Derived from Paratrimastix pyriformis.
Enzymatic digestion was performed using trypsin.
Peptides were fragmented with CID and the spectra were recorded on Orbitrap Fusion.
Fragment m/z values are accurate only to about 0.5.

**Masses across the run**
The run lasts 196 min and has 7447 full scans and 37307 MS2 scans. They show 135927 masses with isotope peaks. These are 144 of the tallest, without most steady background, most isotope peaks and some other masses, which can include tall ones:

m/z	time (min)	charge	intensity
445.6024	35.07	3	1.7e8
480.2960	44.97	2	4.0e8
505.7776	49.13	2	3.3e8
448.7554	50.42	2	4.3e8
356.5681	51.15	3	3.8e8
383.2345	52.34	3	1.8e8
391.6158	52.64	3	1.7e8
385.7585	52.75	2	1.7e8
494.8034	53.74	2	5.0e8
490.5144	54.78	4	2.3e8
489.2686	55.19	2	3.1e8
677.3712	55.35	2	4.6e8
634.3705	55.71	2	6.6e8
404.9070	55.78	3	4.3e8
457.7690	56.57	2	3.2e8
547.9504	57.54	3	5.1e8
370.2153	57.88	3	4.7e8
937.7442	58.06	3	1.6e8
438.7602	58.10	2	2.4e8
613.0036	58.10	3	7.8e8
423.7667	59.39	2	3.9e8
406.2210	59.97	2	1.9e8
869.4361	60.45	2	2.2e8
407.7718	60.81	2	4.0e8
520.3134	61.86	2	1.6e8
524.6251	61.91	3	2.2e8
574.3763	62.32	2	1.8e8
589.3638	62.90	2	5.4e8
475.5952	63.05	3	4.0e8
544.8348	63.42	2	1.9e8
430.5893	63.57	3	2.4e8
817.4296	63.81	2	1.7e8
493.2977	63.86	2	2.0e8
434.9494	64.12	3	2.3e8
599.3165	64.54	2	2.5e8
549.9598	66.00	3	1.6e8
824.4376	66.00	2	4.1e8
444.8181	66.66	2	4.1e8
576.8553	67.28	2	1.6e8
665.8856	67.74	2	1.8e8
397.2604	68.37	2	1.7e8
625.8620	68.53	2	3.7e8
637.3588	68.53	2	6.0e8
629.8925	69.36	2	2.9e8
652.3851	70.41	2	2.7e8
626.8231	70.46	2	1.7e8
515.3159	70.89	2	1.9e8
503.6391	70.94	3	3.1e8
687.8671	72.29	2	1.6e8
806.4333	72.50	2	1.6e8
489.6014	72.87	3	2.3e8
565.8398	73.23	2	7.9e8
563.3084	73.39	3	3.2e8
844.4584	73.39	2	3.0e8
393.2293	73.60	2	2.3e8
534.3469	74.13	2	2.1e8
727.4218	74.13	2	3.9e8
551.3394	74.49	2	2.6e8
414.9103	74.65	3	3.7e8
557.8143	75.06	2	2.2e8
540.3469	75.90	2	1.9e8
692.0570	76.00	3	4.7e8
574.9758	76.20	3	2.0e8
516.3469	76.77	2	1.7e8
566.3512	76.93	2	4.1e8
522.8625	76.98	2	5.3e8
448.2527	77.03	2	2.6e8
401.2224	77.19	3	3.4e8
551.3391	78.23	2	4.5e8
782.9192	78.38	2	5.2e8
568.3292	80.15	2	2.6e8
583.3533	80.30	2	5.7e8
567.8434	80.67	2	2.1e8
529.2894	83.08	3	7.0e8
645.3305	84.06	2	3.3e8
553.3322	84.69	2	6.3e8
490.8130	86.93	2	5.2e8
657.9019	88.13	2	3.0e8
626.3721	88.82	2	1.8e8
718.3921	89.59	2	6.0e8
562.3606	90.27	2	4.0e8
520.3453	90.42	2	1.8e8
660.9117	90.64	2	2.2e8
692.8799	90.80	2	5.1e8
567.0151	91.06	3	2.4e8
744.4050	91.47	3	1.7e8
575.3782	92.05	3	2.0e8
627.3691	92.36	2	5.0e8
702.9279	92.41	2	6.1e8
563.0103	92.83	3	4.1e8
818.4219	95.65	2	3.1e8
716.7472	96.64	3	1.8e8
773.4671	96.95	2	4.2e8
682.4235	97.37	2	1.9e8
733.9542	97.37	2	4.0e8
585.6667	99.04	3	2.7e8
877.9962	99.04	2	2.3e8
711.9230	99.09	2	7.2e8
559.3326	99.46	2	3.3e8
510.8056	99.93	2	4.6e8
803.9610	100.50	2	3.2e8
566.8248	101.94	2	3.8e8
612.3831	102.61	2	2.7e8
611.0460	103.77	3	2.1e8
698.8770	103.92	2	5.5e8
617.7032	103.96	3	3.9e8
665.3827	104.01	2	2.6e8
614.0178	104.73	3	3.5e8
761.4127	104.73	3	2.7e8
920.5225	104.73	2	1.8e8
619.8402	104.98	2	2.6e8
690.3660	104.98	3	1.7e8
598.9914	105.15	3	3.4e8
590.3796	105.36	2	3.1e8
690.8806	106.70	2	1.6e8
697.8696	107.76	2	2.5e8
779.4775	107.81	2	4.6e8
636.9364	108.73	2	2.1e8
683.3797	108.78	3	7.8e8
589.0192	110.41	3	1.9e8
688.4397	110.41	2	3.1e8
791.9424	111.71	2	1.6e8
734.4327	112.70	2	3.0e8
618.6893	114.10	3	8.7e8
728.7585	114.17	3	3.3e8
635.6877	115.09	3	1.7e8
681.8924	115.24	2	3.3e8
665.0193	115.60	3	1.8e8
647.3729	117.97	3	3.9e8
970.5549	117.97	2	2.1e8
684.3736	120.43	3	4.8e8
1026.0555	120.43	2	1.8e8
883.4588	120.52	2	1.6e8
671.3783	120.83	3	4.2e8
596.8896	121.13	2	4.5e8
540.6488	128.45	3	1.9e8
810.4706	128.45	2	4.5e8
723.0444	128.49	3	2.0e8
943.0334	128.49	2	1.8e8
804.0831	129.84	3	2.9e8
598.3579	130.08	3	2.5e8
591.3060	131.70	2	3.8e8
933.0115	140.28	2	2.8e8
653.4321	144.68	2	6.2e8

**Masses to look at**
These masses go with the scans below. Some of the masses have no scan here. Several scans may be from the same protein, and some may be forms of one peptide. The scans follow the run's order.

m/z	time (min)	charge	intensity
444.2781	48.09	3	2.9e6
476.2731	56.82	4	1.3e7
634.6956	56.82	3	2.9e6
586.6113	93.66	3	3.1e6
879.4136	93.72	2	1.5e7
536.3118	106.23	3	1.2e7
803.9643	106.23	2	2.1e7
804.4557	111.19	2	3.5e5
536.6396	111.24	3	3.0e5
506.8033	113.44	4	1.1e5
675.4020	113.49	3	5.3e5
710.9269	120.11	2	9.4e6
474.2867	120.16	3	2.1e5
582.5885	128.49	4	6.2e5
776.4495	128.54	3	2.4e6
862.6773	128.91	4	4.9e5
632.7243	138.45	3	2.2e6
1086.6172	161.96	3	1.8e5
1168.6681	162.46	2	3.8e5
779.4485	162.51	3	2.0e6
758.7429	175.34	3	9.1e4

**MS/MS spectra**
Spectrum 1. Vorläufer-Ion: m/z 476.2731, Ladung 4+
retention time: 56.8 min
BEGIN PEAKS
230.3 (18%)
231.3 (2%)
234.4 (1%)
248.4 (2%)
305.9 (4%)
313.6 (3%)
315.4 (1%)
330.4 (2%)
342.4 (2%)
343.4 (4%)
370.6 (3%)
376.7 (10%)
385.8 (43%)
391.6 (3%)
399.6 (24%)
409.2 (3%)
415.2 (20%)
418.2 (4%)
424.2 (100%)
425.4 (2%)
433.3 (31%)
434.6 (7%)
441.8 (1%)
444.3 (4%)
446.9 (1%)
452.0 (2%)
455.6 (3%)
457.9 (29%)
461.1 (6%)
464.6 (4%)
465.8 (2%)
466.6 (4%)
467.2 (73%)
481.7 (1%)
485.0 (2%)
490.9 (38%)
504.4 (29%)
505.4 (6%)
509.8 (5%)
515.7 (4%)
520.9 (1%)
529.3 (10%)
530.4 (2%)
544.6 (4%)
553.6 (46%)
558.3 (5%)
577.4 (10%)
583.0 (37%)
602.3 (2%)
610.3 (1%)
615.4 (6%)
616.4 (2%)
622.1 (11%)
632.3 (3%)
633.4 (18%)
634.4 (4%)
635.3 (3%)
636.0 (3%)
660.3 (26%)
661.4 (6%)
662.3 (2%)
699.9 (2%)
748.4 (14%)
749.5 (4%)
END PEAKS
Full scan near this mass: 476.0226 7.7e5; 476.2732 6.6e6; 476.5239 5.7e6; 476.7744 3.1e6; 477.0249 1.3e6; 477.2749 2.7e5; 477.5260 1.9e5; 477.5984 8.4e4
Best match: (tmt)-IEGMHK(tmt)DEAGK(tmt)
P(correct): 99%
Fragment annotation: 424.2 = b7^3+ | 467.2 = b8^3+ | 553.6 = y6^2+ | 385.8 = b6^3+ | 490.9 = b9^3+ | 433.3 = y2 | 504.4 = y3 | 660.3 = b4 | 399.6 = b5^2+ | 415.2 = y7^3+ or y2-H2O | 633.4 = y4 | 748.4 = y5 | 622.1 = y7^2+ | 529.3 = b3 | 505.4 = y3 iso1 | 661.4 = b4 iso1 | 615.4 = y4-H2O | 634.4 = y4 iso1 | 444.3 = a2 | 749.5 = y5 iso1 | 343.4 = b1 | 699.9 = b8^2+ | 530.4 = b3 iso1 | 616.4 = y4-H2O iso1

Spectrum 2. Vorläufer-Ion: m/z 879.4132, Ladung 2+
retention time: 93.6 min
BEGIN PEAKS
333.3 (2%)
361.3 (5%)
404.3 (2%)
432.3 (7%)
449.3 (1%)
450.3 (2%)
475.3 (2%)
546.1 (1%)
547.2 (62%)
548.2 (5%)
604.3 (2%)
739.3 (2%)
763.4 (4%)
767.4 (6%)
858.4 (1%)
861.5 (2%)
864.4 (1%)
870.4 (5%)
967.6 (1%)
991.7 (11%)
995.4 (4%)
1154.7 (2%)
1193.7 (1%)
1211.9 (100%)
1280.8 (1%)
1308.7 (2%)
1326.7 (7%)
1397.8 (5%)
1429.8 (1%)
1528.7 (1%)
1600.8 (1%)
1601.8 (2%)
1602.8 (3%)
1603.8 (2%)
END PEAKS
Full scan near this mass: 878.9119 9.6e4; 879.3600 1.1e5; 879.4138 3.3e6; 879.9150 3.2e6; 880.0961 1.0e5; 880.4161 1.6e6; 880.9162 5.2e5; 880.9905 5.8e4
Best match: (tmt)-MAN(deam)GYPMPSSYGPR
P(correct): 99%
Fragment annotation: 1211.9 = y11 | 547.2 = b3 | 991.7 = y9 | 1326.7 = y12 | 432.3 = b2 | 767.4 = b5 | 1397.8 = y13 | 361.3 = b1 | 870.4 = p-H2O^2+ | 548.2 = b3 iso1 | 995.4 = b7 | 763.4 = y7 | 1308.7 = y12-H2O | 1154.7 = y10 | 333.3 = a1 | 739.3 = a5 | 604.3 = b4 | 404.3 = a2 | 1429.8 = b11

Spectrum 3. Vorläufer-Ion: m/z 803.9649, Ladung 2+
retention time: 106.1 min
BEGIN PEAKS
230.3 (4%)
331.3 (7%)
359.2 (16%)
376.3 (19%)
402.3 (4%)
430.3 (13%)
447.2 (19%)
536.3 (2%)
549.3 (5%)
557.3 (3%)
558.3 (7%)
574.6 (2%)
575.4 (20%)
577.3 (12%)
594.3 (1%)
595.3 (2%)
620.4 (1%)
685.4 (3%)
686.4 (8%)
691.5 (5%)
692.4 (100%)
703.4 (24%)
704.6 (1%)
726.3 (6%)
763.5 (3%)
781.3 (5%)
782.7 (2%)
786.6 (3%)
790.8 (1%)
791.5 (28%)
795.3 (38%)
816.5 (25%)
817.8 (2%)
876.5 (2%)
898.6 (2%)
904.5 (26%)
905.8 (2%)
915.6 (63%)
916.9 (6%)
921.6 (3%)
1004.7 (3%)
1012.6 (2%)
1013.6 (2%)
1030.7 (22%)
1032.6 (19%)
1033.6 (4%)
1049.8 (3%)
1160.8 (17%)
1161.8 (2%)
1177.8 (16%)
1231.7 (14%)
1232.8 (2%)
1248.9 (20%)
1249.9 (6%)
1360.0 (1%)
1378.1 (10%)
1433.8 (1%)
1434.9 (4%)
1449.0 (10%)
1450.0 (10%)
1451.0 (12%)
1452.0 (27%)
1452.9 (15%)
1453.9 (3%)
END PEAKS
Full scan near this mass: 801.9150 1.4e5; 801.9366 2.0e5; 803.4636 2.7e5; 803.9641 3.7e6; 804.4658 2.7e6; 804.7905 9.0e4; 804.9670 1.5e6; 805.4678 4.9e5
Best match: (tmt)-EAFDVLQQAK(tmt)
P(correct): 99%
Fragment annotation: 692.4 = b4 | 915.6 = y6 | 795.3 = p-H2O^2+ | 791.5 = b5 | 904.5 = b6 | 816.5 = y5 | 703.4 = y4 | 1030.7 = y7 | 575.4 = y3 | 1248.9 = y9 | 447.2 = y2 | 376.3 = y1 | 1032.6 = b7 | 1160.8 = b8 or y8-NH3 | 1177.8 = y8 | 359.2 = b1 | 1231.7 = b9 or y9-NH3 | 430.3 = b2 | 577.3 = b3 | 686.4 = y4-NH3 | 558.3 = y3-NH3 | 331.3 = a1 | 1249.9 = y9 iso1 | 549.3 = a3 | 1033.6 = b7 iso1 | 402.3 = a2 | 685.4 = y4-H2O | 557.3 = y3-H2O | 763.5 = a5 | 1004.7 = a7 | 898.6 = y6-NH3 | 704.6 = y4 iso1

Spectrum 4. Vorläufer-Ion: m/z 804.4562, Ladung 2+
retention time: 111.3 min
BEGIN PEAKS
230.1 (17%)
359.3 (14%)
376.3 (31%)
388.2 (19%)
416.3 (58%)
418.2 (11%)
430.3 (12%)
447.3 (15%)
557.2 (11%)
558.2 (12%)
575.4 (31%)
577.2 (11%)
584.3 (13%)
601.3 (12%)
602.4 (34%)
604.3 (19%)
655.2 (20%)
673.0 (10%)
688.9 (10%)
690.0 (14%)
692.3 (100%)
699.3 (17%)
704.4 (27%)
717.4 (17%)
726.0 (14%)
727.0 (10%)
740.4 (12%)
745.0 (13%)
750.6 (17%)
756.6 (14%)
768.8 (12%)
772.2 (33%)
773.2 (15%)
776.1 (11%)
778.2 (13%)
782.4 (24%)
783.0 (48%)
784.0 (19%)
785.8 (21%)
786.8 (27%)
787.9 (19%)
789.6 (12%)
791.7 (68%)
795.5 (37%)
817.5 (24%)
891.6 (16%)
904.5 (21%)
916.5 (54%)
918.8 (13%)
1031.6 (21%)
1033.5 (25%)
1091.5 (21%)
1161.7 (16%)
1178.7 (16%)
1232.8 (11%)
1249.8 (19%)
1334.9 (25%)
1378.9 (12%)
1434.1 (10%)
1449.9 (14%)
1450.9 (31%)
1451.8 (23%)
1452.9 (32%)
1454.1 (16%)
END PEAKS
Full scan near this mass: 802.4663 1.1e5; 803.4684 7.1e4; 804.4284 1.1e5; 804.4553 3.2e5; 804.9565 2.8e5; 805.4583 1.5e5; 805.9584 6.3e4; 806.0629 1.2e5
Relative to scan 3, this peptide measures about 0.98 Da heavier. Recurring here: scan 3's b1, b3, b4, b6, y1, y2 and y3.
Best match: (tmt)-EAFDVLQ(deam)QAK(tmt)
P(correct): 99%
Fragment annotation: 692.3 = b4 | 916.5 = y6 | 795.5 = p-H2O^2+ | 575.4 = y3 | 376.3 = y1 | 704.4 = y4 | 1033.5 = b7 | 817.5 = y5 | 1031.6 = y7 | 904.5 = b6 | 1249.8 = y9 | 1178.7 = y8 | 1161.7 = b8 or y8-NH3 | 447.3 = y2 | 359.3 = b1 | 430.3 = b2 or y2-NH3 | 577.2 = b3

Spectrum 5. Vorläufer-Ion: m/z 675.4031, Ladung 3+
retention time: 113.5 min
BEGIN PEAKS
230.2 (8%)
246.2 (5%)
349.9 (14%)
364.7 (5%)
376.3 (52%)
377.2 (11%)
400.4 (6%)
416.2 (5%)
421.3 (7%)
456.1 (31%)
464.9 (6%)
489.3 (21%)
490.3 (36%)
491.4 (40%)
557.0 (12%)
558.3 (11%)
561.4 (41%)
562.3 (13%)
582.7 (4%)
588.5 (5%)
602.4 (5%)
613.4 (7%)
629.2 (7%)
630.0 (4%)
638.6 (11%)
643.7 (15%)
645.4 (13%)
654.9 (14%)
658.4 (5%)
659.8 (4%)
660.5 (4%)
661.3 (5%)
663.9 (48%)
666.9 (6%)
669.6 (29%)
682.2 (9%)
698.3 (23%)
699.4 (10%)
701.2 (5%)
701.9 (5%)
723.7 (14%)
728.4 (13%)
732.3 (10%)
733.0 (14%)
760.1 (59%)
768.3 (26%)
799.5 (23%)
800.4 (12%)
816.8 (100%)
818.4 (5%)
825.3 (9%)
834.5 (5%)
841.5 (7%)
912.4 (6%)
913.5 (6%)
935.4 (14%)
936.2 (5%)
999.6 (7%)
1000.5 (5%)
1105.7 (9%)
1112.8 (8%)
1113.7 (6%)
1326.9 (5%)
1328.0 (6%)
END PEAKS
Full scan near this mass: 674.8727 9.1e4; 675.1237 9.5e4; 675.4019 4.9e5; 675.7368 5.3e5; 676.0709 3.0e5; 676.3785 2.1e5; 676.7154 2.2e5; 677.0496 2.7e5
Best match: (tmt)-EGAALGLSALLTHANK(tmt)
P(correct): 99%
Fragment annotation: 376.3 = y1 | 663.9 = b12^2+ | 561.4 = y3 | 491.4 = b9-H2O^2+ | 490.3 = y2 | 669.6 = p-H2O^3+ | 768.3 = b14^2+ | 698.3 = y4 | 799.5 = y5 | 723.7 = b13-H2O^2+ | 654.9 = b12-H2O^2+ | 349.9 = y4^2+ | 562.3 = y3 iso1 | 728.4 = b6 | 557.0 = b10^2+ | 800.4 = y5 iso1 | 377.2 = y1 iso1 | 558.3 = b4 | 699.4 = y4 iso1 | 732.3 = b13^2+ | 825.3 = b15^2+ or y15-NH3^2+ | 1112.8 = b10 | 999.6 = b9 | 841.5 = b7 | 613.4 = b11^2+ | 400.4 = y5^2+ | 1113.7 = b10 iso1 | 464.9 = b8^2+ | 912.4 = y6 | 1000.5 = b9 iso1 | 416.2 = b2

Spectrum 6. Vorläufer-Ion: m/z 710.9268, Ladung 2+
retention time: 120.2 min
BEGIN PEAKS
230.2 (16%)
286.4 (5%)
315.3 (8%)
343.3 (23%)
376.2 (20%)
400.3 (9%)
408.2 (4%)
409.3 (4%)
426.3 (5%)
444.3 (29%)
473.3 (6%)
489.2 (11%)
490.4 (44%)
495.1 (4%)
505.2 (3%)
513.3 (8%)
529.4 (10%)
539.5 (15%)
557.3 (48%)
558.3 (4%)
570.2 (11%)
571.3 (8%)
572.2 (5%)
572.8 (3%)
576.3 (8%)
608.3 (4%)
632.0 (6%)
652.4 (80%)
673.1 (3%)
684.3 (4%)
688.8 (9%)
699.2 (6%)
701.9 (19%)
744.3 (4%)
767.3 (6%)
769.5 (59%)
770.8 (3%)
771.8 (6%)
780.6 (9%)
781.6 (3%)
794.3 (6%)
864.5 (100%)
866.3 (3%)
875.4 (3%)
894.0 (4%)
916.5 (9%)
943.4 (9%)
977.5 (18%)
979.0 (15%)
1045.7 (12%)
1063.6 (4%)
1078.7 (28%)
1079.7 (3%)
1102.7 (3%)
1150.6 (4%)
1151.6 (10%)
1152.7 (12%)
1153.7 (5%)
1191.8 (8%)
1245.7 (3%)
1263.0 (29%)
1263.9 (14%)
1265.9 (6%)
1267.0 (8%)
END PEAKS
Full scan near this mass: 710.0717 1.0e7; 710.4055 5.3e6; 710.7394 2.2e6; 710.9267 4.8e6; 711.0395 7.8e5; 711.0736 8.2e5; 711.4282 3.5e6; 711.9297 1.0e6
Best match: (tmt)-LTLPDFEK(tmt)
P(correct): 99%
Fragment annotation: 864.5 = y5 | 652.4 = y3 | 769.5 = b5 | 557.3 = b3 | 444.3 = b2 | 1078.7 = y7 | 343.3 = b1 | 376.2 = y1 | 701.9 = p-H2O^2+ | 977.5 = y6 | 489.2 = y6^2+ | 529.4 = a3 | 916.5 = b6 | 315.3 = a1 | 426.3 = b2-H2O | 558.3 = b3 iso1 | 505.2 = y2 | 1079.7 = y7 iso1

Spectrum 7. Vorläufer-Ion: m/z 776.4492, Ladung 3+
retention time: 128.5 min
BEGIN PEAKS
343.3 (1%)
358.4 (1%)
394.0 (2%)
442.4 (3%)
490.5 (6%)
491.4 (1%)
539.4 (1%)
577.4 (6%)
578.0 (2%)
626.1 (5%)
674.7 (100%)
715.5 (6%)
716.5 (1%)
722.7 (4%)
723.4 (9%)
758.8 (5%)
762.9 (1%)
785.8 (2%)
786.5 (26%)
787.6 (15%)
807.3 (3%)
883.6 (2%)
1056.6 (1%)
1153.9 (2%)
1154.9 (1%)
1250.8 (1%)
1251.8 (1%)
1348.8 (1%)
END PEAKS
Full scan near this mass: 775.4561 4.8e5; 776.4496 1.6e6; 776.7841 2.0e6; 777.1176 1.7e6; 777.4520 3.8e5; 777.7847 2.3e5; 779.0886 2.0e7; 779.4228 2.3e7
Best match: (tmt)-LFPQAPPPPPPPTWAQK(tmt)
P(correct): 99%
Fragment annotation: 674.7 = y10^2+ | 786.5 = b5 | 787.6 = b5 iso1 | 723.4 = y11^2+ | 577.4 = y8^2+ | 715.5 = b4 | 490.5 = b2 | 626.1 = y9^2+ | 442.4 = b6^2+ | 807.3 = y13^2+ | 883.6 = b6 | 491.4 = b2 iso1 | 716.5 = b4 iso1 | 1250.8 = y9 | 1251.8 = y9 iso1

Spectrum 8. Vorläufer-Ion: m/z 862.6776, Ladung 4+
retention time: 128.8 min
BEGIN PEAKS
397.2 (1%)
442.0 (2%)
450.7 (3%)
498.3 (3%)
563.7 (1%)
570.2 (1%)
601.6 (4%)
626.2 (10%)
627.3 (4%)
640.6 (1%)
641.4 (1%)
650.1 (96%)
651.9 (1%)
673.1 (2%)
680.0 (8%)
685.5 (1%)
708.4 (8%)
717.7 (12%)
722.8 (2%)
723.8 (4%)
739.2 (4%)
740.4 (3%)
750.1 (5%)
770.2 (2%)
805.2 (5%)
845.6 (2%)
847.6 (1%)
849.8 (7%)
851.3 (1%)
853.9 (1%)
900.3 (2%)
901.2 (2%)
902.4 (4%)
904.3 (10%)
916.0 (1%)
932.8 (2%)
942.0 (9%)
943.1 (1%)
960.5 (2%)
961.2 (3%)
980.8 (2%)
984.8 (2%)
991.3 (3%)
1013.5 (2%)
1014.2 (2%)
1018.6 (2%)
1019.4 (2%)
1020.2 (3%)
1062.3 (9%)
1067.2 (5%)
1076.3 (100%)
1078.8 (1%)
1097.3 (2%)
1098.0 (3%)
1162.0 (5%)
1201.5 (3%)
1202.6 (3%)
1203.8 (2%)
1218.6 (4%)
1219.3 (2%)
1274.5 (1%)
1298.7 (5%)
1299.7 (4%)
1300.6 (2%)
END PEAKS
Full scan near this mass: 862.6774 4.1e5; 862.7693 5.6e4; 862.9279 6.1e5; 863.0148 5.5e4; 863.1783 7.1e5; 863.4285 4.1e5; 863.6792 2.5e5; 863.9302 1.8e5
Best match: (tmt)-LQVDNTLLEAYEHSHGLPPSDYLGAYC(cam)R
P(correct): 99%
Fragment annotation: 650.1 = y11^2+ | 717.7 = b17^3+ | 626.2 = y5 | 680.0 = b16^3+ | 708.4 = y18^3+ | 739.2 = y6 | 902.4 = y7 | 627.3 = y5 iso1 | 498.3 = y3 | 1201.5 = y10

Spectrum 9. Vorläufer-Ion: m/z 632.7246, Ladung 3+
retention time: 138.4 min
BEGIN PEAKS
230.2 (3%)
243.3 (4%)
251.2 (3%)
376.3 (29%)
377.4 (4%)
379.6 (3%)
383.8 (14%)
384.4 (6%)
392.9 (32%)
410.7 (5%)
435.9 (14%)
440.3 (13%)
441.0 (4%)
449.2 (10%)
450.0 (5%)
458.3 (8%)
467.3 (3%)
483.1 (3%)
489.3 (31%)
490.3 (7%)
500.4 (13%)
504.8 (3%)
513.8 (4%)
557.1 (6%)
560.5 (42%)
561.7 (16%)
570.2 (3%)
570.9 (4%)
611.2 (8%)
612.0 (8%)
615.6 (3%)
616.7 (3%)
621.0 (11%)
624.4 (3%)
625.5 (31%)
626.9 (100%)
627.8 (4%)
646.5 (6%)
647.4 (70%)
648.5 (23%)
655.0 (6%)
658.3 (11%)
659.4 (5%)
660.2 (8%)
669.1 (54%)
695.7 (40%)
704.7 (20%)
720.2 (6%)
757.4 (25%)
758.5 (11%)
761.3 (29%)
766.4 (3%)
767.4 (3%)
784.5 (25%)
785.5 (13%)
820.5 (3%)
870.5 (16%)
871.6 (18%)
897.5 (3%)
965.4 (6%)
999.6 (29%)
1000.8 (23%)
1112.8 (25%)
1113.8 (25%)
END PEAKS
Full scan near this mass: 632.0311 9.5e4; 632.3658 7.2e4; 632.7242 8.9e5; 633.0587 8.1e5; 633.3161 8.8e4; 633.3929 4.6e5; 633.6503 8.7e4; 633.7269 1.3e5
Best match: (tmt)-LDSLVIELHSALK(tmt)
P(correct): 99%
Fragment annotation: 626.9 = p-H2O^3+ | 647.4 = y4 | 669.1 = b10^2+ | 560.5 = y3 | 392.9 = y5^2+ | 625.5 = b9^2+ | 489.3 = y2 | 376.3 = y1 | 999.6 = b7 | 761.3 = b12^2+ | 1112.8 = b8 | 784.5 = y5 | 757.4 = b5 | 648.5 = y4 iso1 | 704.7 = b11^2+ | 870.5 = b6 | 561.7 = y3 iso1 | 435.9 = b6^2+ | 440.3 = b2-H2O or y6-H2O^2+ | 785.5 = y5 iso1 | 500.4 = b7^2+ | 658.3 = b4 | 758.5 = b5 iso1 | 449.2 = y6^2+ | 458.3 = b2 | 490.3 = y2 iso1 | 720.2 = y11^2+ | 557.1 = b8^2+ | 659.4 = b4 iso1 | 377.4 = y1 iso1 | 513.8 = y7^2+ | 766.4 = y5-H2O | 897.5 = y6 | 504.8 = y7-H2O^2+

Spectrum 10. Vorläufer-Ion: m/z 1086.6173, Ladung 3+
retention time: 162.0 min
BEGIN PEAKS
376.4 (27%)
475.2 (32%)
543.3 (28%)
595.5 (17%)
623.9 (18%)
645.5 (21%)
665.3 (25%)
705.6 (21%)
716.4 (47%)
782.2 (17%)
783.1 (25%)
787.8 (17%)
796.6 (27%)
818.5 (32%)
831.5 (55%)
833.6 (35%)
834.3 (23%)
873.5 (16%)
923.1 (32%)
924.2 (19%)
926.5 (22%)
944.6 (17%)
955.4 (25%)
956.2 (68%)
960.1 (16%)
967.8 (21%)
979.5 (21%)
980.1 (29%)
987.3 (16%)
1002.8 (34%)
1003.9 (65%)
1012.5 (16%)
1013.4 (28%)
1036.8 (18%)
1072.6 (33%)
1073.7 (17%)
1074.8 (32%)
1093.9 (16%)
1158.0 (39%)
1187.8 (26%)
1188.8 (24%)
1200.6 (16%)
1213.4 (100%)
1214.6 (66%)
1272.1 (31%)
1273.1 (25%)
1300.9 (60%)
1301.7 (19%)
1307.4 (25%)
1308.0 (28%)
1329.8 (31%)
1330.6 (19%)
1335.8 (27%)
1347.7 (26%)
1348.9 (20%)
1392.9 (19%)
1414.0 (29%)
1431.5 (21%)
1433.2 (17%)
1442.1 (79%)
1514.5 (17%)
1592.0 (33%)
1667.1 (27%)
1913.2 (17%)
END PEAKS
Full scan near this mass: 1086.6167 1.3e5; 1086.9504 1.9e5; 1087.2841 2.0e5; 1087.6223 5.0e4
Best match: (tmt)-YVVNLHGAYTPFPGVLLDQLDAGLVK(tmt)
P(correct): 99%
Fragment annotation: 1442.1 = b25^2+ | 956.2 = y16^2+ or y25^3+ | 1300.9 = y10 | 831.5 = y6 | 716.4 = y5 | 1158.0 = b19^2+ | 1592.0 = b12 | 1072.6 = y8 | 818.5 = b5 | 475.2 = y2 | 923.1 = b15^2+ or y24^3+ | 1272.1 = b21^2+ | 1329.8 = b10-H2O | 1414.0 = y11 | 376.4 = y1 | 1335.8 = b23^2+ | 1667.1 = y14 | 796.6 = b12^2+ | 1347.7 = b10 | 1187.8 = y9 | 1307.4 = b22^2+ | 955.4 = b6 | 1188.8 = y9 iso1 | 834.3 = y14^2+ | 926.5 = y7-H2O | 645.5 = y4 | 705.6 = b4 | 979.5 = b16^2+ | 1348.9 = b10 iso1 | 1330.6 = b10-H2O iso1 | 1301.7 = y10 iso1 | 623.9 = b9^2+ | 944.6 = y7 | 1073.7 = y8 iso1 | 1093.9 = b18^2+ | 1012.5 = b7 | 873.5 = b14^2+

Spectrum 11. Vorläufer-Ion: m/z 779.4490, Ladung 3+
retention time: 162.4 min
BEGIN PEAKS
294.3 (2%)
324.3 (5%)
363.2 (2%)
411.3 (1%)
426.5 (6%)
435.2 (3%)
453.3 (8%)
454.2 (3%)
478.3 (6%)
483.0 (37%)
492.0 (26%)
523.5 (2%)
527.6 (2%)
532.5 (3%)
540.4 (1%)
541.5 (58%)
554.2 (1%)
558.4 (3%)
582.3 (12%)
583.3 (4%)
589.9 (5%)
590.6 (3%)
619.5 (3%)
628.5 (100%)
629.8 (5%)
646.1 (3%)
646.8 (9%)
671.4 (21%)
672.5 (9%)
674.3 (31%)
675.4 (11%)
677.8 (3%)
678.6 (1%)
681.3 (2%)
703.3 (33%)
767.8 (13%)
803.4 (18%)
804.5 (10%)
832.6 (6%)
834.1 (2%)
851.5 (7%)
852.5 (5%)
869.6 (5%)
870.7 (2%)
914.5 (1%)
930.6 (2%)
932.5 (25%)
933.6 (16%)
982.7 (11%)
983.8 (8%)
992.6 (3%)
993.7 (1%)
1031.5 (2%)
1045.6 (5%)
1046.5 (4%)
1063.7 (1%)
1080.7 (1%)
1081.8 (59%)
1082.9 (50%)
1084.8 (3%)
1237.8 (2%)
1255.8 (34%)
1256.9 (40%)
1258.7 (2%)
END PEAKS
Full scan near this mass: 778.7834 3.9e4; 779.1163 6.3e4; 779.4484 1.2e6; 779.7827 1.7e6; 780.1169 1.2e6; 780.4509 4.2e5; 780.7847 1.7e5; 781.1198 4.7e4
Best match: (tmt)-QSLLPTLVPLLEEPVDSTR
P(correct): 99%
Fragment annotation: 628.5 = y11^2+ | 1081.8 = b8 or b18^2+ | 541.5 = b8^2+ or b3-NH3 | 1255.8 = y11 | 703.3 = b11^2+ | 674.3 = y6 | 492.0 = b7^2+ | 932.5 = y8 | 671.4 = b4 | 803.4 = y7 | 933.6 = y8 iso1 | 767.8 = b12^2+ | 675.4 = y6 iso1 | 982.7 = b7 | 804.5 = y7 iso1 | 672.5 = b4 iso1 | 646.8 = b10^2+ | 983.8 = b7 iso1 | 851.5 = b6-H2O | 478.3 = y4 | 589.9 = b9^2+ | 1045.6 = y9 | 869.6 = b6 | 1046.5 = y9 iso1 | 677.8 = y12^2+ | 619.5 = y11-H2O^2+ | 558.4 = b3 | 363.2 = y3 | 870.7 = b6 iso1

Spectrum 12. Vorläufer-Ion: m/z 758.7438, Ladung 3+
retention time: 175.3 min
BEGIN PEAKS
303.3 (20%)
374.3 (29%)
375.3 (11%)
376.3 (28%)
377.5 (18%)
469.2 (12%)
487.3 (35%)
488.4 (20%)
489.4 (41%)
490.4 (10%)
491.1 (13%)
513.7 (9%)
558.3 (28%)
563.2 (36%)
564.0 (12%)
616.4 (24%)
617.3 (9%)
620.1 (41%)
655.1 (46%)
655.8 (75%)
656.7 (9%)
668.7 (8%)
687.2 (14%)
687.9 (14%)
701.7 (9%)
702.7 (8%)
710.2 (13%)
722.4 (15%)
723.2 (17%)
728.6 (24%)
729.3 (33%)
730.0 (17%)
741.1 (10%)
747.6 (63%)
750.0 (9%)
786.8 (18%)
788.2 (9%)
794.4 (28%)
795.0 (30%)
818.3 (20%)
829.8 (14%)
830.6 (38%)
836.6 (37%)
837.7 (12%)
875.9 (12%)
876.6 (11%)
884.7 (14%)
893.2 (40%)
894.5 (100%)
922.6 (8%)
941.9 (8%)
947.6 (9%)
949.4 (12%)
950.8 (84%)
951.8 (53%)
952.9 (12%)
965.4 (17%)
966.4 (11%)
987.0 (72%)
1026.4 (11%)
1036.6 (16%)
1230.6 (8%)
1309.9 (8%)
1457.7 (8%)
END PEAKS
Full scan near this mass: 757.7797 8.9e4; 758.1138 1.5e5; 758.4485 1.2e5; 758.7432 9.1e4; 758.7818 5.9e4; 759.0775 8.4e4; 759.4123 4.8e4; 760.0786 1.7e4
Best match: (tmt)-GSLAPAGAGDVLAFMAELAQR
P(correct): 99%
Fragment annotation: 894.5 = y18^2+ or b17^2+ | 950.8 = y19^2+ or b18^2+ | 655.8 = b13^2+ | 987.0 = b19^2+ | 620.1 = b12^2+ | 563.2 = b11^2+ | 487.3 = y4 or b3 | 729.3 = b14^2+ | 374.3 = y3 or b2 | 558.3 = b4 | 794.4 = b15^2+ | 616.4 = y5 | 303.3 = y2 | 818.3 = y7 | 965.4 = y8 | 1036.6 = y9 | 966.4 = y8 iso1 | 617.3 = y5 iso1 | 513.7 = b10^2+ | 1230.6 = y11-H2O

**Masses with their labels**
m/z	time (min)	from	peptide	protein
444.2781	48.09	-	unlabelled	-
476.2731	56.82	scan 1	(tmt)-IEGMHK(tmt)DEAGK(tmt)	Polyadenylate-binding protein (A0ABQ8UML7)
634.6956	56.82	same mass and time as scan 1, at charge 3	(tmt)-IEGMHK(tmt)DEAGK(tmt)	Polyadenylate-binding protein (A0ABQ8UML7)
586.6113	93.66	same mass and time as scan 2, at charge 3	(tmt)-MAN(deam)GYPMPSSYGPR	Polyadenylate-binding protein (A0ABQ8UML7)
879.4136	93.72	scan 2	(tmt)-MAN(deam)GYPMPSSYGPR	Polyadenylate-binding protein (A0ABQ8UML7)
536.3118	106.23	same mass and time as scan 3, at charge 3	(tmt)-EAFDVLQQAK(tmt)	Polyadenylate-binding protein (A0ABQ8UML7)
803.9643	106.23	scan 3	(tmt)-EAFDVLQQAK(tmt)	Polyadenylate-binding protein (A0ABQ8UML7)
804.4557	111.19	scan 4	(tmt)-EAFDVLQ(deam)QAK(tmt)	Polyadenylate-binding protein (A0ABQ8UML7)
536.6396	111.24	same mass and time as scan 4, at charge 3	(tmt)-EAFDVLQ(deam)QAK(tmt)	Polyadenylate-binding protein (A0ABQ8UML7)
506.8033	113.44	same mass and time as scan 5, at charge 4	(tmt)-EGAALGLSALLTHANK(tmt)	Stalled ribosome sensor GCN1-like HEAT repeats region domain-containing protein (A0ABQ8UUW6)
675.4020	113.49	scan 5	(tmt)-EGAALGLSALLTHANK(tmt)	Stalled ribosome sensor GCN1-like HEAT repeats region domain-containing protein (A0ABQ8UUW6)
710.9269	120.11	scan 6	(tmt)-LTLPDFEK(tmt)	Uncharacterized protein (A0ABQ8UQI1)
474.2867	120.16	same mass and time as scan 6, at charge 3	(tmt)-LTLPDFEK(tmt)	Uncharacterized protein (A0ABQ8UQI1)
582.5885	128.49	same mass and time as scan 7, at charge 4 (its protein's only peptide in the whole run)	(tmt)-LFPQAPPPPPPPTWAQK(tmt)	Uncharacterized protein (A0ABQ8UVY1) (rests on one peptide)
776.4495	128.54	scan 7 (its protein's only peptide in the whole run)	(tmt)-LFPQAPPPPPPPTWAQK(tmt)	Uncharacterized protein (A0ABQ8UVY1) (rests on one peptide)
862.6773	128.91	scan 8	(tmt)-LQVDNTLLEAYEHSHGLPPSDYLGAYC(cam)R	Stalled ribosome sensor GCN1-like HEAT repeats region domain-containing protein (A0ABQ8UUW6)
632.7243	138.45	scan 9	(tmt)-LDSLVIELHSALK(tmt)	Stalled ribosome sensor GCN1-like HEAT repeats region domain-containing protein (A0ABQ8UUW6)
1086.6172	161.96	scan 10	(tmt)-YVVNLHGAYTPFPGVLLDQLDAGLVK(tmt)	Uncharacterized protein (A0ABQ8UQI1)
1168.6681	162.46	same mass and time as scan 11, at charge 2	(tmt)-QSLLPTLVPLLEEPVDSTR	Stalled ribosome sensor GCN1-like HEAT repeats region domain-containing protein (A0ABQ8UUW6)
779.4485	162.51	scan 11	(tmt)-QSLLPTLVPLLEEPVDSTR	Stalled ribosome sensor GCN1-like HEAT repeats region domain-containing protein (A0ABQ8UUW6)
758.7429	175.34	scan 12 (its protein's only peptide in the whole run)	(tmt)-GSLAPAGAGDVLAFMAELAQR	Conserved oligomeric Golgi complex subunit 5 (A0ABQ8UU06) (rests on one peptide)

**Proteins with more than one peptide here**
- Scans 1, 2, 3 and 4: 3 peptides of Polyadenylate-binding protein (PAPYR_3454, A0ABQ8UML7). These scans cover residues 901-914, 1050-1060 and 1089-1098 of its 1102 residues.
- Scans 5, 8, 9 and 11: 4 peptides of Stalled ribosome sensor GCN1-like HEAT repeats region domain-containing protein (PAPYR_2126, A0ABQ8UUW6). These scans cover residues 288-303, 707-719, 750-768 and 996-1023 of its 1049 residues.
- Scans 6 and 10: 2 peptides of Uncharacterized protein (PAPYR_3698, A0ABQ8UQI1). These scans cover residues 129-136 and 183-208 of its 430 residues.